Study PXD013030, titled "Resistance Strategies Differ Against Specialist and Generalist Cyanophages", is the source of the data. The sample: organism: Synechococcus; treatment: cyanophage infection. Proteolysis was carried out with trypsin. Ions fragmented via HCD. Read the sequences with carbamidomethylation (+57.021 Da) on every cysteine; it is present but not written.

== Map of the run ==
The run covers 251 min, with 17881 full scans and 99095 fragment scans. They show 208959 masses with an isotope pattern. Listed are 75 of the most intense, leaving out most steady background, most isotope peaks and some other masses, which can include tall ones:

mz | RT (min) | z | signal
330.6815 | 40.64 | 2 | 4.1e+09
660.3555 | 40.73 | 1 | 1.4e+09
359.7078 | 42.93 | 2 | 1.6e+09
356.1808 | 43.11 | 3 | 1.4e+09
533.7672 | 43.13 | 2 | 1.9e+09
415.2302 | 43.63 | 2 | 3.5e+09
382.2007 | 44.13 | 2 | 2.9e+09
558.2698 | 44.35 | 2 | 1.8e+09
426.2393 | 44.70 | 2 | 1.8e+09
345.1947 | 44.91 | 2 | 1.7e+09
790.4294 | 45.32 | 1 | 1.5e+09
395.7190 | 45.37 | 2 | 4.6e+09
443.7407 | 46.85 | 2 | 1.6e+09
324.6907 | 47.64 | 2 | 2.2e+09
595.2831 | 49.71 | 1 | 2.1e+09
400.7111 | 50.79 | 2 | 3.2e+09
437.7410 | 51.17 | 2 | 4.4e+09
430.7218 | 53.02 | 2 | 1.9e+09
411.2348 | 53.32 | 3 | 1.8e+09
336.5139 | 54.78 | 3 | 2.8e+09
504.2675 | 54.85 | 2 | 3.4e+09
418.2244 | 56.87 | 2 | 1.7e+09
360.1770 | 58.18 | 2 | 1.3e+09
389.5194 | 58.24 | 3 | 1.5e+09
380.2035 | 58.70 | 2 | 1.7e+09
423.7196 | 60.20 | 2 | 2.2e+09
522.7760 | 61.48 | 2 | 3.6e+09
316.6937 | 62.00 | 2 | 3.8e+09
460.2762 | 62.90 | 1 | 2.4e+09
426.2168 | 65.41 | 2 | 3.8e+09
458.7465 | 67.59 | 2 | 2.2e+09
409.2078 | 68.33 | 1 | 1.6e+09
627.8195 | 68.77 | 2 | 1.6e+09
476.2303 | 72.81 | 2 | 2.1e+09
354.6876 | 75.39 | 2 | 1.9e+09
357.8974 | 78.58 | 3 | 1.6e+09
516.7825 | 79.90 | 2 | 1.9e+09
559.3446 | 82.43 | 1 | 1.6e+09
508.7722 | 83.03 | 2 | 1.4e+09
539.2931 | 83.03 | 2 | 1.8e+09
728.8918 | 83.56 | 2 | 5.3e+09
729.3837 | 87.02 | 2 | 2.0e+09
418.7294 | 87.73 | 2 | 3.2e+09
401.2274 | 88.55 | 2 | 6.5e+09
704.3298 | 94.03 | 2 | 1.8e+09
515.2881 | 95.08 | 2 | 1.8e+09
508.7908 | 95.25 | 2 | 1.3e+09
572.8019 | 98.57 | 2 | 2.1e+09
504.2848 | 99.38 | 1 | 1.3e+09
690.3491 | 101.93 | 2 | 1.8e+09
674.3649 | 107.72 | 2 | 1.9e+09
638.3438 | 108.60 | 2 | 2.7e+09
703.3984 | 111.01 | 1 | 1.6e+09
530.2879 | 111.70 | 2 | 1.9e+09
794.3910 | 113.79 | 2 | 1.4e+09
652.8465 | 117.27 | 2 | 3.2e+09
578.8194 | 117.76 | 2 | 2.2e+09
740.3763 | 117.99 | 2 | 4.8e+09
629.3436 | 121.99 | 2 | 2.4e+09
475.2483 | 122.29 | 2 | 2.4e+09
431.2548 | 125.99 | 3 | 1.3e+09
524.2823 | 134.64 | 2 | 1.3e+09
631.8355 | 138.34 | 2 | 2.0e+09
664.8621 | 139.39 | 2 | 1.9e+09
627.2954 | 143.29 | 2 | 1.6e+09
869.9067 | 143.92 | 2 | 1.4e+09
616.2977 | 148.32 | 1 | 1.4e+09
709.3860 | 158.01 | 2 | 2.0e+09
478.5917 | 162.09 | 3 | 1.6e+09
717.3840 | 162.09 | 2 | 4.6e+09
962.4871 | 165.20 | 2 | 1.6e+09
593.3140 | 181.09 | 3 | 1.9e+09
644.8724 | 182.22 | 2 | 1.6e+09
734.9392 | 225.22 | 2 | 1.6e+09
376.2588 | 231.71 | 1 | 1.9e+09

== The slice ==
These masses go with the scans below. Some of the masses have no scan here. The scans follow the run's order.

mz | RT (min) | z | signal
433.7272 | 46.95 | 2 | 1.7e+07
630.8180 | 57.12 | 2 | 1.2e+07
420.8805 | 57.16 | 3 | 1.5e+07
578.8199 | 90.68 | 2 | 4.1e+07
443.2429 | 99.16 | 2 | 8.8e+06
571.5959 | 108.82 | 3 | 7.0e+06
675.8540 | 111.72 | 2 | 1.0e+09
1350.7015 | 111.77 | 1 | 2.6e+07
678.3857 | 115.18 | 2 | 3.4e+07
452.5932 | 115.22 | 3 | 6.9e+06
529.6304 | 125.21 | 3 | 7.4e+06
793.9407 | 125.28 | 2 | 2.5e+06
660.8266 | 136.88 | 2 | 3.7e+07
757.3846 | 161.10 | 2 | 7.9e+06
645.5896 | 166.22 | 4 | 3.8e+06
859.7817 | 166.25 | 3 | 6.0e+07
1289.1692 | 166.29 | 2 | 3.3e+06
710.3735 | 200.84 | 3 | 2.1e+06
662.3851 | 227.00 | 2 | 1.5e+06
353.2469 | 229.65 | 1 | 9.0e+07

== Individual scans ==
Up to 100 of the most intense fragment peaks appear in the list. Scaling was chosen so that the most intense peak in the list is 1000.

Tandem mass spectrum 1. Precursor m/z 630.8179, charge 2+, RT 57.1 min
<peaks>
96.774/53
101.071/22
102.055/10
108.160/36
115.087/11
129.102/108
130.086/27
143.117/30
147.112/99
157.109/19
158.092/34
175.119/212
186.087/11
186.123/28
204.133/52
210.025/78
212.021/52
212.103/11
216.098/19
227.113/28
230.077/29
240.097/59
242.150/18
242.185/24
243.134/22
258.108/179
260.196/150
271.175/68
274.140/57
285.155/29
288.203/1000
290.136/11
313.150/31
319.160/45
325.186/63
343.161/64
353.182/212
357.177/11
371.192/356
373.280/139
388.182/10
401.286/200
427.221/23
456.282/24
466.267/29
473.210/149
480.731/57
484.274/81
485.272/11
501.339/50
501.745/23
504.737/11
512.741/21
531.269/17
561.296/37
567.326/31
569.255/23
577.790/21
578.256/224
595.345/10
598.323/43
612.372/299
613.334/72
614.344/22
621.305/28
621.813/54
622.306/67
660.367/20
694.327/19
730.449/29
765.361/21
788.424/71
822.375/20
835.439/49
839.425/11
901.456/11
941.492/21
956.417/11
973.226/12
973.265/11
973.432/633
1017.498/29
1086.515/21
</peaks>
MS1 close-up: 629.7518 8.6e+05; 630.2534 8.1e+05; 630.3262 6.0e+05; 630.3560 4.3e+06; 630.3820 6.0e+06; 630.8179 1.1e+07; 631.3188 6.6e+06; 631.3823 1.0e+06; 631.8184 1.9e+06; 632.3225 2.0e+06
Fragment assignments:
* 175.12 = y1 +R
* 288.20 = y2 +L
* 561.30 = y5 +GTD
* 660.37 = y6 +V
* 788.42 = y7 +Q
* 1017.50 = y9 +ND
* 473.21 = b4
* 973.43 = b9
* 1086.52 = b10 +L
* 157.11 = y1-18
* 158.09 = y1-17
* 271.18 = y2-17
* 227.11 = b2-17
* 621.81 = precursor-18^2
* 622.31 = precursor-17^2
* 285.16 = int(QVG)
* 343.16 = int(DQV)
* 101.07 = imm Q
Proposed peptide: SRNDQVGTDLR
Reliability: near certain

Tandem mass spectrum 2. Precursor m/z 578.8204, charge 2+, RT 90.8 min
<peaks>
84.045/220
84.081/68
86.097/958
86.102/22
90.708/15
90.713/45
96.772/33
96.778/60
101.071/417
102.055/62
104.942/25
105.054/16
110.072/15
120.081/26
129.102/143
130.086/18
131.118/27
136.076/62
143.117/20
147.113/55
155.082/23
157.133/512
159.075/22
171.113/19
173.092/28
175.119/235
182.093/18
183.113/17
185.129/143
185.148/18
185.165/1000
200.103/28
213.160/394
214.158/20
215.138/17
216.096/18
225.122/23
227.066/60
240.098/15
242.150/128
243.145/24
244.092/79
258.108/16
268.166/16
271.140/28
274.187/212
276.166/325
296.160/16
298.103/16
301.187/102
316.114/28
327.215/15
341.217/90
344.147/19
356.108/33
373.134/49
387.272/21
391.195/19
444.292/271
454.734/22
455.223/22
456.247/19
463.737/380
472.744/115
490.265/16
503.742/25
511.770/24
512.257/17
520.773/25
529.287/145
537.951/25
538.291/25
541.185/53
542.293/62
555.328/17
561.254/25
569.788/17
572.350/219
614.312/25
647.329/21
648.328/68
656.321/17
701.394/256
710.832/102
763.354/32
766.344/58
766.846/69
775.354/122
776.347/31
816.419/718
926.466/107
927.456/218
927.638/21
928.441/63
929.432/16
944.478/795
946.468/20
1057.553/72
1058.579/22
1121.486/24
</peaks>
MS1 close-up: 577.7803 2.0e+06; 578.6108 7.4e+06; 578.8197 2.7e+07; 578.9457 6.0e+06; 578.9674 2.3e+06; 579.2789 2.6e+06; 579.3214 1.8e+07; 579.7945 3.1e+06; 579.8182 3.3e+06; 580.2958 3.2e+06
Fragment assignments:
* 175.12 = y1 +R
* 274.19 = y2 +V
* 387.27 = y3 +I
* 444.29 = y4 +G
* 572.35 = y5 +Q
* 701.39 = y6 +E
* 816.42 = y7 +D
* 944.48 = y8 +Q
* 472.74 = y8^2
* 1057.55 = y9 +L
* 529.29 = y9^2
* 213.16 = b2 +VL
* 341.22 = b3 +Q
* 456.25 = b4 +D
* 555.33 = y5-17
* 926.47 = y8-18
* 927.46 = y8-17
* 463.74 = y8-18^2
* 520.77 = y9-17^2
* 185.17 = a2
* 143.12 = int(GI-28)
* 171.11 = int(GI)
* 216.10 = int(QD-28)
* 240.10 = int(EQ-18)
* 242.15 = int(LQ)
* 244.09 = int(QD)
* 258.11 = int(EQ)
* 373.13 = int(QDE)
* 84.05 = imm E-18
* 86.10 = imm L/I
* 101.07 = imm Q
* 102.06 = imm E
Proposed peptide: VLQDEQGIVR
Reliability: near certain

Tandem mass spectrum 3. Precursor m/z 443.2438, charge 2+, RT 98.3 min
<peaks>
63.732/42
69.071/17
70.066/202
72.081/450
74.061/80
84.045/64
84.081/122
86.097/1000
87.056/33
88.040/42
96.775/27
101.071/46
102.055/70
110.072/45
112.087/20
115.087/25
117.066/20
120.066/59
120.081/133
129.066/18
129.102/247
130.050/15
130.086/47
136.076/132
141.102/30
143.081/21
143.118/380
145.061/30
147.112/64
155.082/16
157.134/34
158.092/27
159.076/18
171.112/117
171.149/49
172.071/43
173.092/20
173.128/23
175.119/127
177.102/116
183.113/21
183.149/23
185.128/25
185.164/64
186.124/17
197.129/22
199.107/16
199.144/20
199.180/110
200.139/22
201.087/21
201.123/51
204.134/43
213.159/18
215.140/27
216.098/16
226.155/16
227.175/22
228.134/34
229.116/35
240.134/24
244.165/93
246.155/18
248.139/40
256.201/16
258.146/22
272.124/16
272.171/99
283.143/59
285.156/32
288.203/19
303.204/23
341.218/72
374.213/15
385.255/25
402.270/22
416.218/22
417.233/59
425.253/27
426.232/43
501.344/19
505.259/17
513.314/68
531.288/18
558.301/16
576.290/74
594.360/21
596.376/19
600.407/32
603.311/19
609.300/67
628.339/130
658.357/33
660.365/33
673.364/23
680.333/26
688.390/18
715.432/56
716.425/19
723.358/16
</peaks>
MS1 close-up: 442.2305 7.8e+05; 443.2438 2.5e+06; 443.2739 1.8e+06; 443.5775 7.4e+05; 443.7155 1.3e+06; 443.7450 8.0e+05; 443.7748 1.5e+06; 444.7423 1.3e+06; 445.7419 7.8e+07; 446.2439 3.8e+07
Fragment assignments:
* 175.12 = y1 +R
* 272.17 = y2 +P
* 385.26 = y3 +L
* 513.31 = y4 +Q
* 628.34 = y5 +D
* 145.06 = b2 +SG
* 258.15 = b3 +L
* 158.09 = y1-17
* 240.13 = b3-18
* 117.07 = a2
* 70.07 = imm P
* 84.05 = imm Q-17
* 86.10 = imm L/I
* 88.04 = imm D
* 101.07 = imm Q
* 112.09 = imm R-17
Proposed peptide: SGLDQLPR
Reliability: very likely

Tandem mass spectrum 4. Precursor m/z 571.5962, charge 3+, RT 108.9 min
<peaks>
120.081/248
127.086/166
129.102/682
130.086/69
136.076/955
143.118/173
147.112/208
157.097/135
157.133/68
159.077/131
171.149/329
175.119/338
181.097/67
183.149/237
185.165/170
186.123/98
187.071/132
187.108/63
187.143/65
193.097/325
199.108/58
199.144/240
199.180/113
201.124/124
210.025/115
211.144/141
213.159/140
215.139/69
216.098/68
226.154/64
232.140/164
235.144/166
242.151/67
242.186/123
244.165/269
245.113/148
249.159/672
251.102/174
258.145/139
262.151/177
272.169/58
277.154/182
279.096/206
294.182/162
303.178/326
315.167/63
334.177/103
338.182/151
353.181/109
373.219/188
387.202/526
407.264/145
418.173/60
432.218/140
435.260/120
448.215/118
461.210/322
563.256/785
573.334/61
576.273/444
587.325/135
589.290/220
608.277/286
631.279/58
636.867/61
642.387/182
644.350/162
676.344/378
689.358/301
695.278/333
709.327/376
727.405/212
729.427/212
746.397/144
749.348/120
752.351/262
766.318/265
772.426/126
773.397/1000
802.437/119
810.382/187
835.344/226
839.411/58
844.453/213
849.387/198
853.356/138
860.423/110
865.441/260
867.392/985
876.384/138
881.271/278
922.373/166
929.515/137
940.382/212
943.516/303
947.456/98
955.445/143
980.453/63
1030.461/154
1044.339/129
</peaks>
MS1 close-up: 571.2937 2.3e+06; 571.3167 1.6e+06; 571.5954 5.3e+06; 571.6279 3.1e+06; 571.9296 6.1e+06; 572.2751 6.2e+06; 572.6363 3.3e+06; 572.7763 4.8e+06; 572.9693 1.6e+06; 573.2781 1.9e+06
Fragment assignments:
* 175.12 = y1 +R
* 303.18 = y2 +Q
* 432.22 = y3 +E
* 563.26 = y4 +M
* 676.34 = y5 +L
* 773.40 = y6 +P
* 387.20 = y6^2
* 860.42 = y7 +S
* 947.46 = y8 +S
* 695.28 = b5
* 766.32 = b6 +A
* 853.36 = b7 +S
* 940.38 = b8 +S
* 631.28 = b5-64
* 835.34 = b7-18
* 418.17 = b7-18^2
* 876.38 = b8-64
* 922.37 = b8-18
* 120.08 = imm F
Proposed peptide: M(+15.99)RFEDASSPLMEQR
Reliability: near certain

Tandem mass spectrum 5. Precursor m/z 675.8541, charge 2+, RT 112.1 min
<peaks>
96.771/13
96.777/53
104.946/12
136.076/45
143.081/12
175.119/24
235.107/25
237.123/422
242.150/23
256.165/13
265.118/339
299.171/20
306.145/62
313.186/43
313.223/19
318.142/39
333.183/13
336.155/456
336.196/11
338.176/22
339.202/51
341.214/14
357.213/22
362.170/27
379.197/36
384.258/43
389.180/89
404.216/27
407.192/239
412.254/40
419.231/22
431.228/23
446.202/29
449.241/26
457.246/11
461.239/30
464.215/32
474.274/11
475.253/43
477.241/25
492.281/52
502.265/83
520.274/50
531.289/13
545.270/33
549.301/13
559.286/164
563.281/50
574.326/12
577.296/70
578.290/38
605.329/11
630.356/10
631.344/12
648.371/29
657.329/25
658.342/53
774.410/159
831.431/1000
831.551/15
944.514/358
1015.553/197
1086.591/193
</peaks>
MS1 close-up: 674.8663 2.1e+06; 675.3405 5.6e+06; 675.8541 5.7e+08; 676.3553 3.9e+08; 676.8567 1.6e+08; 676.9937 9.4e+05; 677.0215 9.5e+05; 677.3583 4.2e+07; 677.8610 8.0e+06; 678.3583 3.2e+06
Fragment assignments:
* 175.12 = y1 +R
* 477.24 = y5
* 578.29 = y6 +T
* 338.18 = y7^2 +P
* 774.41 = y8 +V
* 831.43 = y9 +G
* 944.51 = y10 +L
* 1015.55 = y11 +A
* 1086.59 = y12 +A
* 265.12 = b2 +TY
* 336.16 = b3 +A
* 407.19 = b4 +A
* 520.27 = b5 +L
* 577.30 = b6 +G
* 657.33 = y7-18
* 379.20 = y8-17^2
* 318.14 = b3-18
* 389.18 = b4-18
* 502.27 = b5-18
* 559.29 = b6-18
* 237.12 = a2
* 492.28 = a5
* 549.30 = a6
* 143.08 = int(AA)
* 235.11 = int(YA)
* 242.15 = int(ALG)
* 256.17 = int(AAL)
* 306.15 = int(YAA)
* 313.19 = int(AALG)
* 419.23 = int(YAAL)
* 136.08 = imm Y
Proposed peptide: TYAALGVPTGSASR
Reliability: near certain

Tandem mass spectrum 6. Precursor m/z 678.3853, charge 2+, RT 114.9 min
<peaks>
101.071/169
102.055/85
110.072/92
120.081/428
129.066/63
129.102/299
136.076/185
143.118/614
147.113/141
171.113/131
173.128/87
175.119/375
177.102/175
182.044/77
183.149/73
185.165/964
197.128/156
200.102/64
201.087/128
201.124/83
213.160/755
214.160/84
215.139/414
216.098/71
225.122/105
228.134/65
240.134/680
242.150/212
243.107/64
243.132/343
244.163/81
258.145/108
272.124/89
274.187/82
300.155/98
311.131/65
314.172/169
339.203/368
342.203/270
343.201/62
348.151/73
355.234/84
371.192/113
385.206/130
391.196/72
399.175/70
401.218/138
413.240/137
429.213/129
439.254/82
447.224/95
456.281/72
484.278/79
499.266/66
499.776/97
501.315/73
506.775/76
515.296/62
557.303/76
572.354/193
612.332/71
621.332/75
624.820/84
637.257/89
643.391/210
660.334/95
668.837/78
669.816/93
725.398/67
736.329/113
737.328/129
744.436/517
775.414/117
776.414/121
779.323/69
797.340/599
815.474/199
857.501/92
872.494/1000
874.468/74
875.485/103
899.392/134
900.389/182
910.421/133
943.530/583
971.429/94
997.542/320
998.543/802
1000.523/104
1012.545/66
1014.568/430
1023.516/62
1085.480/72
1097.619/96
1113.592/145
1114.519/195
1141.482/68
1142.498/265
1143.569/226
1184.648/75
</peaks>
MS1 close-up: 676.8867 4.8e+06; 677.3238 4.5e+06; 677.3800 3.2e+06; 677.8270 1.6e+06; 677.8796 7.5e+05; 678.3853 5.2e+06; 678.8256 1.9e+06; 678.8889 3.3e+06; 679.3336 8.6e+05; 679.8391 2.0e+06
Fragment assignments:
* 175.12 = y1 +R
* 274.19 = y2 +V
* 501.32 = y4 +QV
* 572.35 = y5 +A
* 643.39 = y6 +A
* 744.44 = y7 +T
* 815.47 = y8 +A
* 872.49 = y9 +G
* 943.53 = y10 +A
* 1014.57 = y11 +A
* 213.16 = b2 +VL
* 342.20 = b3 +E
* 413.24 = b4 +A
* 484.28 = b5 +A
* 612.33 = b7 +GA
* 997.54 = y11-17
* 185.17 = a2
* 456.28 = a5
* 200.10 = int(AAG)
* 272.12 = int(EAA)
* 314.17 = int(LEA)
* 385.21 = int(LEAA)
* 101.07 = imm Q
* 102.06 = imm E
Proposed peptide: VLEAAGATAAQVVR
Reliability: near certain

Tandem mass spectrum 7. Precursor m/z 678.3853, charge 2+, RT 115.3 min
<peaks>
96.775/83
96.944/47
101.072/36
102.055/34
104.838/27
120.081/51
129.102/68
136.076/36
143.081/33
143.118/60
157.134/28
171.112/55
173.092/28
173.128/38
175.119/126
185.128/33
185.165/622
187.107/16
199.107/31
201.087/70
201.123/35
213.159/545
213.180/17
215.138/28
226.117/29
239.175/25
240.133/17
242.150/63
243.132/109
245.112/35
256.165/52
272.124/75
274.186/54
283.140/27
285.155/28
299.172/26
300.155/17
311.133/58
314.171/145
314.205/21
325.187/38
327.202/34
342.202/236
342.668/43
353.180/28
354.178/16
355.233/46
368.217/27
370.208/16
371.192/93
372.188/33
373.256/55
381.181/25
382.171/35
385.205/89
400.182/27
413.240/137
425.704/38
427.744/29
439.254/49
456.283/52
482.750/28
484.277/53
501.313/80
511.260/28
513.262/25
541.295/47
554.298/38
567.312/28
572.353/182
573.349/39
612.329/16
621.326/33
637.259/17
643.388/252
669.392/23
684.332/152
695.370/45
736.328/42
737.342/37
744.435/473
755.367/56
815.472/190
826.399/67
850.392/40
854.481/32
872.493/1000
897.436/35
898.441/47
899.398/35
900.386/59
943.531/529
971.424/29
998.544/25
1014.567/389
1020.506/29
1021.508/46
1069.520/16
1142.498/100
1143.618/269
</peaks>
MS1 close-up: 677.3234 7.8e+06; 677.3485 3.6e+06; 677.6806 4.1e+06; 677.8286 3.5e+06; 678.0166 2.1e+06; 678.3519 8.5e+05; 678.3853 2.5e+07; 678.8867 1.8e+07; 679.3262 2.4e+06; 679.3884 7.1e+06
Same precursor as scan 6 and at about the same time. Shared peaks include scan 6's y4, y5, y6, y7, y8, y9, y10 and y11.
Fragment assignments:
* 175.12 = y1 +R
* 274.19 = y2 +V
* 373.26 = y3 +V
* 501.31 = y4 +Q
* 572.35 = y5 +A
* 643.39 = y6 +A
* 744.44 = y7 +T
* 815.47 = y8 +A
* 872.49 = y9 +G
* 943.53 = y10 +A
* 1014.57 = y11 +A
* 1143.62 = y12 +E
* 213.16 = b2 +VL
* 342.20 = b3 +E
* 413.24 = b4 +A
* 484.28 = b5 +A
* 541.30 = b6 +G
* 612.33 = b7 +A
* 854.48 = y9-18
* 427.74 = y9-18^2
* 695.37 = b8-18
* 185.17 = a2
* 314.21 = a3
* 456.28 = a5
* 143.08 = int(AA)
* 173.09 = int(AT)
* 201.09 = int(EA)
* 215.14 = int(LE-28)
* 243.13 = int(LE)
* 272.12 = int(EAA)
* 299.17 = int(AQV)
* 314.17 = int(LEA)
* 327.20 = int(QVV)
* 370.21 = int(AAQV)
* 372.19 = int(TAAQ)
* 385.21 = int(LEAA)
* 101.07 = imm Q
* 102.06 = imm E
Proposed peptide: VLEAAGATAAQVVR
Reliability: near certain

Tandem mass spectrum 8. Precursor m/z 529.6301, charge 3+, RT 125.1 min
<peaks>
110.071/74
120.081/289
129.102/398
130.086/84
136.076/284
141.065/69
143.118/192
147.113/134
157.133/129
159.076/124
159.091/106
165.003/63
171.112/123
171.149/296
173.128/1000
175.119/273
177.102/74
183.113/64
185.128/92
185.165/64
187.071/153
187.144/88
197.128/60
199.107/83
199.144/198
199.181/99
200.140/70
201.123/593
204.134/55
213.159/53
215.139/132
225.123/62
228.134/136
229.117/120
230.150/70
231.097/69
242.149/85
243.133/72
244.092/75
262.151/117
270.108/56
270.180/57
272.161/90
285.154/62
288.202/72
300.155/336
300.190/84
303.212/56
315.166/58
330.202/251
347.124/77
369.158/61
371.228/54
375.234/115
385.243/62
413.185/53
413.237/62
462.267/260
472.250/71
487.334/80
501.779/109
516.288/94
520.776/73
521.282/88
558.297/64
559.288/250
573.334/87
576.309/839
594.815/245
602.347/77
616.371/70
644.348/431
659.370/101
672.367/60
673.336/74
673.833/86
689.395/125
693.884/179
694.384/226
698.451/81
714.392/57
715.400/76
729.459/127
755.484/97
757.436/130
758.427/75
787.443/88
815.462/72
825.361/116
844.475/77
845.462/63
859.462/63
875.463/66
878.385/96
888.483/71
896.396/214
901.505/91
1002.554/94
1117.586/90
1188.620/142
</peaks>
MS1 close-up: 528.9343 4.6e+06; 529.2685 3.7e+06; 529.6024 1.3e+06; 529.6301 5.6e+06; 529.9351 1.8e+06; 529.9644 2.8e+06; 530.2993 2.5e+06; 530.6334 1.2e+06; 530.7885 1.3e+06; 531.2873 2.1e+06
Fragment assignments:
* 147.11 = y1 +K
* 303.21 = y2 +R
* 487.33 = y4 +AI
* 616.37 = y5 +E
* 729.46 = y6 +L
* 844.48 = y7 +D
* 901.51 = y8 +G
* 1002.55 = y9 +T
* 501.78 = y9^2
* 1117.59 = y10 +D
* 559.29 = y10^2
* 1188.62 = y11 +A
* 594.82 = y11^2
* 644.35 = y12^2 +V
* 693.88 = y13^2 +V
* 201.12 = b2 +TV
* 300.19 = b3 +V
* 129.10 = y1-18
* 130.09 = y1-17
* 200.14 = y3-17^2
* 183.11 = b2-18
* 173.13 = a2
* 270.18 = int(VVA)
* 694.38 = y13^2+i
Proposed peptide: TVVVADTGDLEAIRK
Reliability: near certain

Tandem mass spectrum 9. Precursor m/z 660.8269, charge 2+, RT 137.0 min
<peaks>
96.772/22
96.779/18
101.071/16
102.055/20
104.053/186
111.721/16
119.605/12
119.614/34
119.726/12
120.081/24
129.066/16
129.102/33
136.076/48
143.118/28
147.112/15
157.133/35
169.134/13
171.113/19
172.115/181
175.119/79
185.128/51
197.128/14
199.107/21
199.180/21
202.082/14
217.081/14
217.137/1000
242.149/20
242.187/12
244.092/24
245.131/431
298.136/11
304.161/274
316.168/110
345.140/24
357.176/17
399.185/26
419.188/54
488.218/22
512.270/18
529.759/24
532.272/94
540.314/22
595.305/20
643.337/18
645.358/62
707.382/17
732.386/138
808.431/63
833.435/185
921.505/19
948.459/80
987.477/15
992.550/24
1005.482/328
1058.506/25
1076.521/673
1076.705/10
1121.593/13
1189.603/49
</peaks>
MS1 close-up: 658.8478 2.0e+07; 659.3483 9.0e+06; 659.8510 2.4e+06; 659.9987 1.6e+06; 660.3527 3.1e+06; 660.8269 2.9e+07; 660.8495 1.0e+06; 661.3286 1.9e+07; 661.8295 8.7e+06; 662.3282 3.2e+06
Fragment assignments:
* 175.12 = y1 +R
* 304.16 = y2 +E
* 419.19 = y3 +D
* 532.27 = y4 +L
* 645.36 = y5 +I
* 732.39 = y6 +S
* 833.44 = y7 +T
* 948.46 = y8 +D
* 1005.48 = y9 +G
* 1076.52 = y10 +A
* 1189.60 = y11 +L
* 595.31 = y11^2
* 245.13 = b2 +ML
* 316.17 = b3 +A
* 488.22 = b5 +GD
* 987.48 = y9-18
* 1058.51 = y10-18
* 529.76 = y10-18^2
* 217.14 = a2
* 101.07 = int(AG-28)
* 129.07 = int(AG)
* 157.13 = int(LA-28)
* 185.13 = int(LA)
* 217.08 = int(DT)
* 242.15 = int(LAG)
* 244.09 = int(AGD)
* 345.14 = int(AGDT)
* 357.18 = int(LAGD)
* 102.06 = imm E
* 104.05 = imm M
Proposed peptide: MLAGDTSILDER
Reliability: near certain

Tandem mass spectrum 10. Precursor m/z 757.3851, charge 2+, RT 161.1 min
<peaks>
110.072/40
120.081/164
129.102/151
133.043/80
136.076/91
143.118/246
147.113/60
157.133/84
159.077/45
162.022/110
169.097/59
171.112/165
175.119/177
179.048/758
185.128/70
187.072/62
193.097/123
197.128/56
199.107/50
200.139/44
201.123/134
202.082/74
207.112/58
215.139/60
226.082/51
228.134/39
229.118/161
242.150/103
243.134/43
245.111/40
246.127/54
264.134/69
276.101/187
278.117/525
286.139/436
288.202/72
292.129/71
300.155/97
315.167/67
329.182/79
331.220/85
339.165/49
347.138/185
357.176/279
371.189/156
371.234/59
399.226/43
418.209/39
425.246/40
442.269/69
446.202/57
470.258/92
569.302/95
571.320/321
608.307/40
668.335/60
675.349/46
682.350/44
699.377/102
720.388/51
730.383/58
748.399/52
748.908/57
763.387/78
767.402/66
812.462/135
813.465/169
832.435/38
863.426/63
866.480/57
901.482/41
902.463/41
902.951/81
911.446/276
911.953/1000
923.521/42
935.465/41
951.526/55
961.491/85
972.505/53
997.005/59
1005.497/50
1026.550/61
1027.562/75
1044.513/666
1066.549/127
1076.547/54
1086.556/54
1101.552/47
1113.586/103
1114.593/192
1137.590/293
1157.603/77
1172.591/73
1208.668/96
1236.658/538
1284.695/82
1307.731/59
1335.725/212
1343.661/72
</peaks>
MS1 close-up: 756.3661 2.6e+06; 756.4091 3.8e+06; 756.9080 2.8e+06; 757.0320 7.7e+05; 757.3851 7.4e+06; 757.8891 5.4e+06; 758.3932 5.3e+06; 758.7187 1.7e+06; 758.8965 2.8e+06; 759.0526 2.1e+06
Fragment assignments:
* 179.05 = y1 +C
* 278.12 = y2 +V
* 832.44 = y7
* 1044.51 = y9 +PD
* 1157.60 = y10 +L
* 1343.66 = y12 +DA
* 171.11 = b2 +AV
* 286.14 = b3 +D
* 357.18 = b4 +A
* 470.26 = b5 +L
* 951.53 = b9
* 1066.55 = b10 +D
* 1137.59 = b11 +A
* 569.30 = b11^2
* 1236.66 = b12 +V
* 1335.73 = b13 +V
* 339.17 = b4-18
* 143.12 = a2
* 329.18 = a4
* 442.27 = a5
* 1208.67 = a12
* 1307.73 = a13
* 300.16 = int(DAL)
* 399.23 = int(VDAL)
* 668.34 = int(PDRLDA)
* 133.04 = imm C(cam)
Proposed peptide: AVDALPDRLDAVVC
Reliability: near certain

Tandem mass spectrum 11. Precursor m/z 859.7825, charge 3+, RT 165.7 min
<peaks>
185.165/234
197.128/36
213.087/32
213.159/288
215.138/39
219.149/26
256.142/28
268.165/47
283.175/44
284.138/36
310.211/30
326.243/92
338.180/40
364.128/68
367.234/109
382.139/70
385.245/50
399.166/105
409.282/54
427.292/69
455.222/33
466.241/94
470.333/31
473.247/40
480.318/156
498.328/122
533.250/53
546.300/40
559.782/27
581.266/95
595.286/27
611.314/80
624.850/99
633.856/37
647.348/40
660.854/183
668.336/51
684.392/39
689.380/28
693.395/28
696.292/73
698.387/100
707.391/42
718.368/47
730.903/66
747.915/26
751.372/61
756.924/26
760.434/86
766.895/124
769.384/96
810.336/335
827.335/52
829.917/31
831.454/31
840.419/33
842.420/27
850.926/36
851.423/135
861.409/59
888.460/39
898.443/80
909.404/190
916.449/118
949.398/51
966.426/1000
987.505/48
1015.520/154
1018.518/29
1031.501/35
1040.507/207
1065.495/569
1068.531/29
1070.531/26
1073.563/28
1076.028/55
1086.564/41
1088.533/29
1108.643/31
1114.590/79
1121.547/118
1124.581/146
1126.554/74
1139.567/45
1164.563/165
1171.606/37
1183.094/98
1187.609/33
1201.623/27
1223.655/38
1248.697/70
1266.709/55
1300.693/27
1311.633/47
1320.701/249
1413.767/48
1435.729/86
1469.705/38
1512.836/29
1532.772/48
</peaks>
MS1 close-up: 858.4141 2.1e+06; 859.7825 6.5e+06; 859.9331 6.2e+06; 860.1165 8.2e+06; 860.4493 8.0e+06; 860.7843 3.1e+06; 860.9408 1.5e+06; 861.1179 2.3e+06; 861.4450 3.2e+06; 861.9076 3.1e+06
Fragment assignments:
* 338.18 = y2 +YR
* 466.24 = y3 +Q
* 581.27 = y4 +D
* 696.29 = y5 +D
* 810.34 = y6 +N
* 909.40 = y7 +V
* 966.43 = y8 +G
* 1065.50 = y9 +V
* 533.25 = y9^2
* 1164.56 = y10 +V
* 1311.63 = y11 +F
* 1469.71 = y13 +GT
* 1040.51 = y20^2
* 1076.03 = y21^2 +A
* 1126.55 = y22^2 +T
* 751.37 = y22^3
* 1183.09 = y23^2 +L
* 213.16 = b2 +VI
* 326.24 = b3 +L
* 427.29 = b4 +T
* 498.33 = b5 +A
* 1108.64 = b12
* 1266.71 = b14 +GT
* 633.86 = b14^2
* 1413.77 = b15 +F
* 707.39 = b15^2
* 1512.84 = b16 +V
* 756.92 = b16^2
* 949.40 = y8-17
* 1031.50 = y20-18^2
* 409.28 = b4-18
* 480.32 = b5-18
* 1248.70 = b14-18
* 624.85 = b14-18^2
* 698.39 = b15-18^2
* 747.92 = b16-18^2
* 185.17 = a2
* 470.33 = a5
* 197.13 = int(LT-18)
* 215.14 = int(LT)
* 283.18 = int(PGK)
* 455.22 = int(PGKGD)
Proposed peptide: VILTAPGKGDGVGTFVVGVNDDQYR
Reliability: near certain

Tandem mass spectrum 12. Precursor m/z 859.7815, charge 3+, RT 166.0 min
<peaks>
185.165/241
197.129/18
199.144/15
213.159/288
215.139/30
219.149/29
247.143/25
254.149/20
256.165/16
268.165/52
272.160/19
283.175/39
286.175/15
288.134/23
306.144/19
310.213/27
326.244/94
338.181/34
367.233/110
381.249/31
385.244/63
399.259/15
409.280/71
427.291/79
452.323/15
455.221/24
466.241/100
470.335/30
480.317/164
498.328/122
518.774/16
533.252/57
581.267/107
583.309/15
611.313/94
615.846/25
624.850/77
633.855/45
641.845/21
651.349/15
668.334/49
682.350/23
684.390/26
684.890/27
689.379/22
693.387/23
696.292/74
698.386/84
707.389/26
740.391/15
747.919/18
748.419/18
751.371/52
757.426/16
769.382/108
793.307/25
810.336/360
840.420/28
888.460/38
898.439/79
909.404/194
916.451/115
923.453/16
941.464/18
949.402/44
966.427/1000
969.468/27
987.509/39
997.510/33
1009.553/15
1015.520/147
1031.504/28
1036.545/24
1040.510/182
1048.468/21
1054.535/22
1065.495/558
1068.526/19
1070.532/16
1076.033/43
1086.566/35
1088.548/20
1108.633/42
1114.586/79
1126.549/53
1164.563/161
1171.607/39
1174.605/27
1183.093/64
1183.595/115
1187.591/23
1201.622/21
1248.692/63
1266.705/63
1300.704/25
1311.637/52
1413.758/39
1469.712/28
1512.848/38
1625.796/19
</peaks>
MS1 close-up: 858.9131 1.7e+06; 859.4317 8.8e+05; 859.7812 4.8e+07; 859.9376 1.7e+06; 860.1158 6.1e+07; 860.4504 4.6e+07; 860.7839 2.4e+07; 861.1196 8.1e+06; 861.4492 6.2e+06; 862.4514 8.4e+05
The same precursor as scan 11 and at about the same time. The peaks in common include scan 11's y10, y11, y13, y20^2, y21^2, y22^2, y22^3 and y23^2.
Fragment assignments:
* 338.18 = y2 +YR
* 466.24 = y3 +Q
* 581.27 = y4 +D
* 696.29 = y5 +D
* 810.34 = y6 +N
* 909.40 = y7 +V
* 966.43 = y8 +G
* 1065.50 = y9 +V
* 533.25 = y9^2
* 1164.56 = y10 +V
* 1311.64 = y11 +F
* 1469.71 = y13 +GT
* 1625.80 = y15 +GV
* 1040.51 = y20^2
* 1076.03 = y21^2 +A
* 1126.55 = y22^2 +T
* 751.37 = y22^3
* 1183.09 = y23^2 +L
* 213.16 = b2 +VI
* 326.24 = b3 +L
* 427.29 = b4 +T
* 498.33 = b5 +A
* 1108.63 = b12
* 1266.71 = b14 +GT
* 633.86 = b14^2
* 707.39 = b15^2 +F
* 1512.85 = b16 +V
* 793.31 = y6-17
* 949.40 = y8-17
* 1048.47 = y9-17
* 1031.50 = y20-18^2
* 409.28 = b4-18
* 480.32 = b5-18
* 1248.69 = b14-18
* 624.85 = b14-18^2
* 698.39 = b15-18^2
* 747.92 = b16-18^2
* 185.17 = a2
* 470.34 = a5
* 197.13 = int(LT-18)
* 199.14 = int(VV)
* 215.14 = int(LT)
* 219.15 = int(FV-28)
* 247.14 = int(FV)
* 256.17 = int(VVG)
* 268.17 = int(LTA-18)
* 283.18 = int(PGK)
* 286.18 = int(LTA)
* 288.13 = int(GTF-18)
* 306.14 = int(GTF)
* 399.26 = int(ILTA)
* 455.22 = int(PGKGD)
* 748.42 = b16-18^2+i
* 1183.60 = y23^2+i
Proposed peptide: VILTAPGKGDGVGTFVVGVNDDQYR
Reliability: near certain

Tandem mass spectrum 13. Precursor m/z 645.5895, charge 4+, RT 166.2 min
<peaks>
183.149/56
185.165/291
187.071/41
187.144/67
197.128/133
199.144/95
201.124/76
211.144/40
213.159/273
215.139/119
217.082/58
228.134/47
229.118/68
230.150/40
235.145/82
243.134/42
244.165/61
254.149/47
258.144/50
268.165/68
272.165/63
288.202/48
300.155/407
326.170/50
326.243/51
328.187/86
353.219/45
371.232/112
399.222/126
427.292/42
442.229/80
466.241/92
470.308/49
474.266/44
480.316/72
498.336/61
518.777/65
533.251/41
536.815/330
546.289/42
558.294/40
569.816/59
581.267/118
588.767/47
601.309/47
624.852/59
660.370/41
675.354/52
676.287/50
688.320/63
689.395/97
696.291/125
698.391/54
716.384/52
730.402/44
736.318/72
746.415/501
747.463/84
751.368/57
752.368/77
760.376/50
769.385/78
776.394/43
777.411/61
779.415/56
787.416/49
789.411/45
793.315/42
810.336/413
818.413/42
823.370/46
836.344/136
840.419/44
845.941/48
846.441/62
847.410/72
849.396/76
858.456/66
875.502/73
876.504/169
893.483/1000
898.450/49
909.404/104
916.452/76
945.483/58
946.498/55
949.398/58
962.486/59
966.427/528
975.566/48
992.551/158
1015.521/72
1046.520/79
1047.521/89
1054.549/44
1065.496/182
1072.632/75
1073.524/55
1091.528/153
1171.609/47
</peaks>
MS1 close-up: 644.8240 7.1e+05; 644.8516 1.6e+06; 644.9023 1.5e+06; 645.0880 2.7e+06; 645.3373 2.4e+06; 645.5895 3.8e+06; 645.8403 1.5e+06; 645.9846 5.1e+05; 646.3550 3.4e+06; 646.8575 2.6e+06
Fragment assignments:
* 466.24 = y3 +QYR
* 581.27 = y4 +D
* 696.29 = y5 +D
* 810.34 = y6 +N
* 909.40 = y7 +V
* 966.43 = y8 +G
* 1065.50 = y9 +V
* 533.25 = y9^2
* 751.37 = y22^3
* 213.16 = b2 +VI
* 326.24 = b3 +L
* 427.29 = b4 +T
* 793.32 = y6-17
* 949.40 = y8-17
* 480.32 = b5-18
* 624.85 = b14-18^2
* 698.39 = b15-18^2
* 875.50 = b19-18^2
* 185.17 = a2
* 258.14 = int(VGT)
Proposed peptide: VILTAPGKGDGVGTFVVGVNDDQYR picked at isotope +2
Reliability: very likely

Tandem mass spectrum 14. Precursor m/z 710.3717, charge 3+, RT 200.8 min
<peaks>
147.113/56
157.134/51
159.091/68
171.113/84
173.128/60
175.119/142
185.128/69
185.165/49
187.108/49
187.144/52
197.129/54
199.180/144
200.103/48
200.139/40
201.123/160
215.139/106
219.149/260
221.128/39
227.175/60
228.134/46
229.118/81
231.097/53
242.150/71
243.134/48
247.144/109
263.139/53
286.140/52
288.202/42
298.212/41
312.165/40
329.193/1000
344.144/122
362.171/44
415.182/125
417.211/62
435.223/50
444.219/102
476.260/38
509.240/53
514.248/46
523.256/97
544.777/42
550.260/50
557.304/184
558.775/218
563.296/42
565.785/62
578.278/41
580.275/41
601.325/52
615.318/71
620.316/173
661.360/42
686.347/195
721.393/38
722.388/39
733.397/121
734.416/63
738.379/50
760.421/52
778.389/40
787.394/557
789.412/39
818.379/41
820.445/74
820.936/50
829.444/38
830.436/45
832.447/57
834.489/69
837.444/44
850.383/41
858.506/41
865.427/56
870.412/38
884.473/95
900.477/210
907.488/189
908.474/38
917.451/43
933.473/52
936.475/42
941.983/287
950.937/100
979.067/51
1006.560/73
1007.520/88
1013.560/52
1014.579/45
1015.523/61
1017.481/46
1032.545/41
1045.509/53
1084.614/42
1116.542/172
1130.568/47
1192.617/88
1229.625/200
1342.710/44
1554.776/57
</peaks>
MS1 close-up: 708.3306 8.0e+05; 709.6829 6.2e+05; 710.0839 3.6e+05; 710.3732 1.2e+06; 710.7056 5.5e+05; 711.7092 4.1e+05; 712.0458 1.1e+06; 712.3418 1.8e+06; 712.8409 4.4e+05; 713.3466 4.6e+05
Fragment assignments:
* 175.12 = y1 +R
* 329.19 = y3 +PG
* 444.22 = y4 +D
* 557.30 = y5 +L
* 686.35 = y6 +E
* 787.39 = y7 +T
* 900.48 = y8 +I
* 1013.56 = y9 +L
* 734.42 = y13^2
* 820.45 = y15^2 +GD
* 884.47 = y16^2 +Q
* 941.98 = y17^2 +D
* 1015.52 = y18^2 +F
* 247.14 = b2 +VF
* 362.17 = b3 +D
* 818.38 = b7
* 917.45 = b8 +V
* 1045.51 = b9 +Q
* 523.26 = b9^2
* 1116.54 = b10 +A
* 558.78 = b10^2
* 1229.63 = b11 +L
* 615.32 = b11^2
* 1342.71 = b12 +I
* 722.39 = b13^2 +T
* 312.17 = y3-17
* 933.47 = y17-17^2
* 514.25 = b9-18^2
* 550.26 = b10-17^2
* 1554.78 = b14-18
* 778.39 = b14-17^2
* 219.15 = a2
* 157.13 = int(AL-28)
* 185.13 = int(AL)
* 187.14 = int(IT-28)
* 197.13 = int(IT-18)
* 199.18 = int(LI-28)
* 200.10 = int(QA)
* 200.14 = int(VQ-28)
* 201.12 = int(LD-28)
* 215.14 = int(IT)
* 227.18 = int(LI)
* 228.13 = int(VQ)
* 229.12 = int(LD)
* 231.10 = int(TE)
* 243.13 = int(EL)
* 298.21 = int(ALI)
Proposed peptide: VFDQGDRVQALITELDPGR
Reliability: near certain

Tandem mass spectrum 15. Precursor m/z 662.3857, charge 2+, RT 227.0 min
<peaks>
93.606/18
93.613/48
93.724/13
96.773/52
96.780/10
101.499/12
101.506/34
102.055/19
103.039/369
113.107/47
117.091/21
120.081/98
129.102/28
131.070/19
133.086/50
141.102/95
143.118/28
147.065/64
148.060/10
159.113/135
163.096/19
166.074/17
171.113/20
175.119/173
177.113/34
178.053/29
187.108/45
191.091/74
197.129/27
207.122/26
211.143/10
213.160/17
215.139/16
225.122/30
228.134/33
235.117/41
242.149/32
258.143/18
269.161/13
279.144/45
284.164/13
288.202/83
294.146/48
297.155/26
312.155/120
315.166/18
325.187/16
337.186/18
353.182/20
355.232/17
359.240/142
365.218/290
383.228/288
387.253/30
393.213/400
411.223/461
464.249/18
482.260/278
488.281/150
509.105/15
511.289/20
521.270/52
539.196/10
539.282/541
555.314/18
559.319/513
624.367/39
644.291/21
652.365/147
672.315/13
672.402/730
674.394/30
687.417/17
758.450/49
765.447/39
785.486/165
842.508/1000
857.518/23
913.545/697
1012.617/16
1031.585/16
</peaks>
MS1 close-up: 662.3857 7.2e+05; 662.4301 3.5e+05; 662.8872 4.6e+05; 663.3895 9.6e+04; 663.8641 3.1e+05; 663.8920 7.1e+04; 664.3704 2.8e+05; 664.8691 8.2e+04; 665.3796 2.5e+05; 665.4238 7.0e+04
Fragment assignments:
* 175.12 = y1 +R
* 288.20 = y2 +I
* 359.24 = y3 +A
* 488.28 = y4 +E
* 559.32 = y5 +A
* 672.40 = y6 +I
* 785.49 = y7 +L
* 842.51 = y8 +G
* 913.55 = y9 +A
* 1012.62 = y10 +V
* 225.12 = b2 +(-17.03)-QL
* 312.16 = b3 +S
* 411.22 = b4 +V
* 482.26 = b5 +A
* 539.28 = b6 +G
* 652.37 = b7 +L
* 765.45 = b8 +I
* 294.15 = b3-18
* 393.21 = b4-18
* 464.25 = b5-18
* 521.27 = b6-18
* 197.13 = a2
* 284.16 = a3
* 383.23 = a4
* 511.29 = a6
* 624.37 = a7
* 143.12 = int(VA-28)
* 159.11 = int(SV-28)
* 171.11 = int(VA)
* 187.11 = int(SV)
* 228.13 = int(VAG)
* 242.15 = int(AGL)
* 258.14 = int(SVA)
* 315.17 = int(SVAG)
* 355.23 = int(AGLI)
* 102.06 = imm E
Proposed peptide: (-17.03)-QLSVAGLIAEAIR
Reliability: near certain

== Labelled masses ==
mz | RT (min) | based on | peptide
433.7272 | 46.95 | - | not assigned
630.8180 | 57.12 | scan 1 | SRNDQVGTDLR
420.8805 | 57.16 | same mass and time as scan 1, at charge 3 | SRNDQVGTDLR
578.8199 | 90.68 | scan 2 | VLQDEQGIVR
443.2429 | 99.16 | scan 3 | SGLDQLPR
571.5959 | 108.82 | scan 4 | M(+15.99)RFEDASSPLMEQR
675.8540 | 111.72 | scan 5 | TYAALGVPTGSASR
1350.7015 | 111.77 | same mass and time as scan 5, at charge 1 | TYAALGVPTGSASR
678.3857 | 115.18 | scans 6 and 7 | VLEAAGATAAQVVR
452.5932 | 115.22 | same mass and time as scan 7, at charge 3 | VLEAAGATAAQVVR
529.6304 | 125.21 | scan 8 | TVVVADTGDLEAIRK
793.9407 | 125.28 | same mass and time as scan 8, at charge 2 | TVVVADTGDLEAIRK
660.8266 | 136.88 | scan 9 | MLAGDTSILDER
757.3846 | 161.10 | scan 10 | AVDALPDRLDAVVC
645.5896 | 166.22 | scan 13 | VILTAPGKGDGVGTFVVGVNDDQYR picked at isotope +2
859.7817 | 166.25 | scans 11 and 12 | VILTAPGKGDGVGTFVVGVNDDQYR
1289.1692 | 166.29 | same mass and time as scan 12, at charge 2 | VILTAPGKGDGVGTFVVGVNDDQYR
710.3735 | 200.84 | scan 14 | VFDQGDRVQALITELDPGR
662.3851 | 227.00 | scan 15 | (-17.03)-QLSVAGLIAEAIR
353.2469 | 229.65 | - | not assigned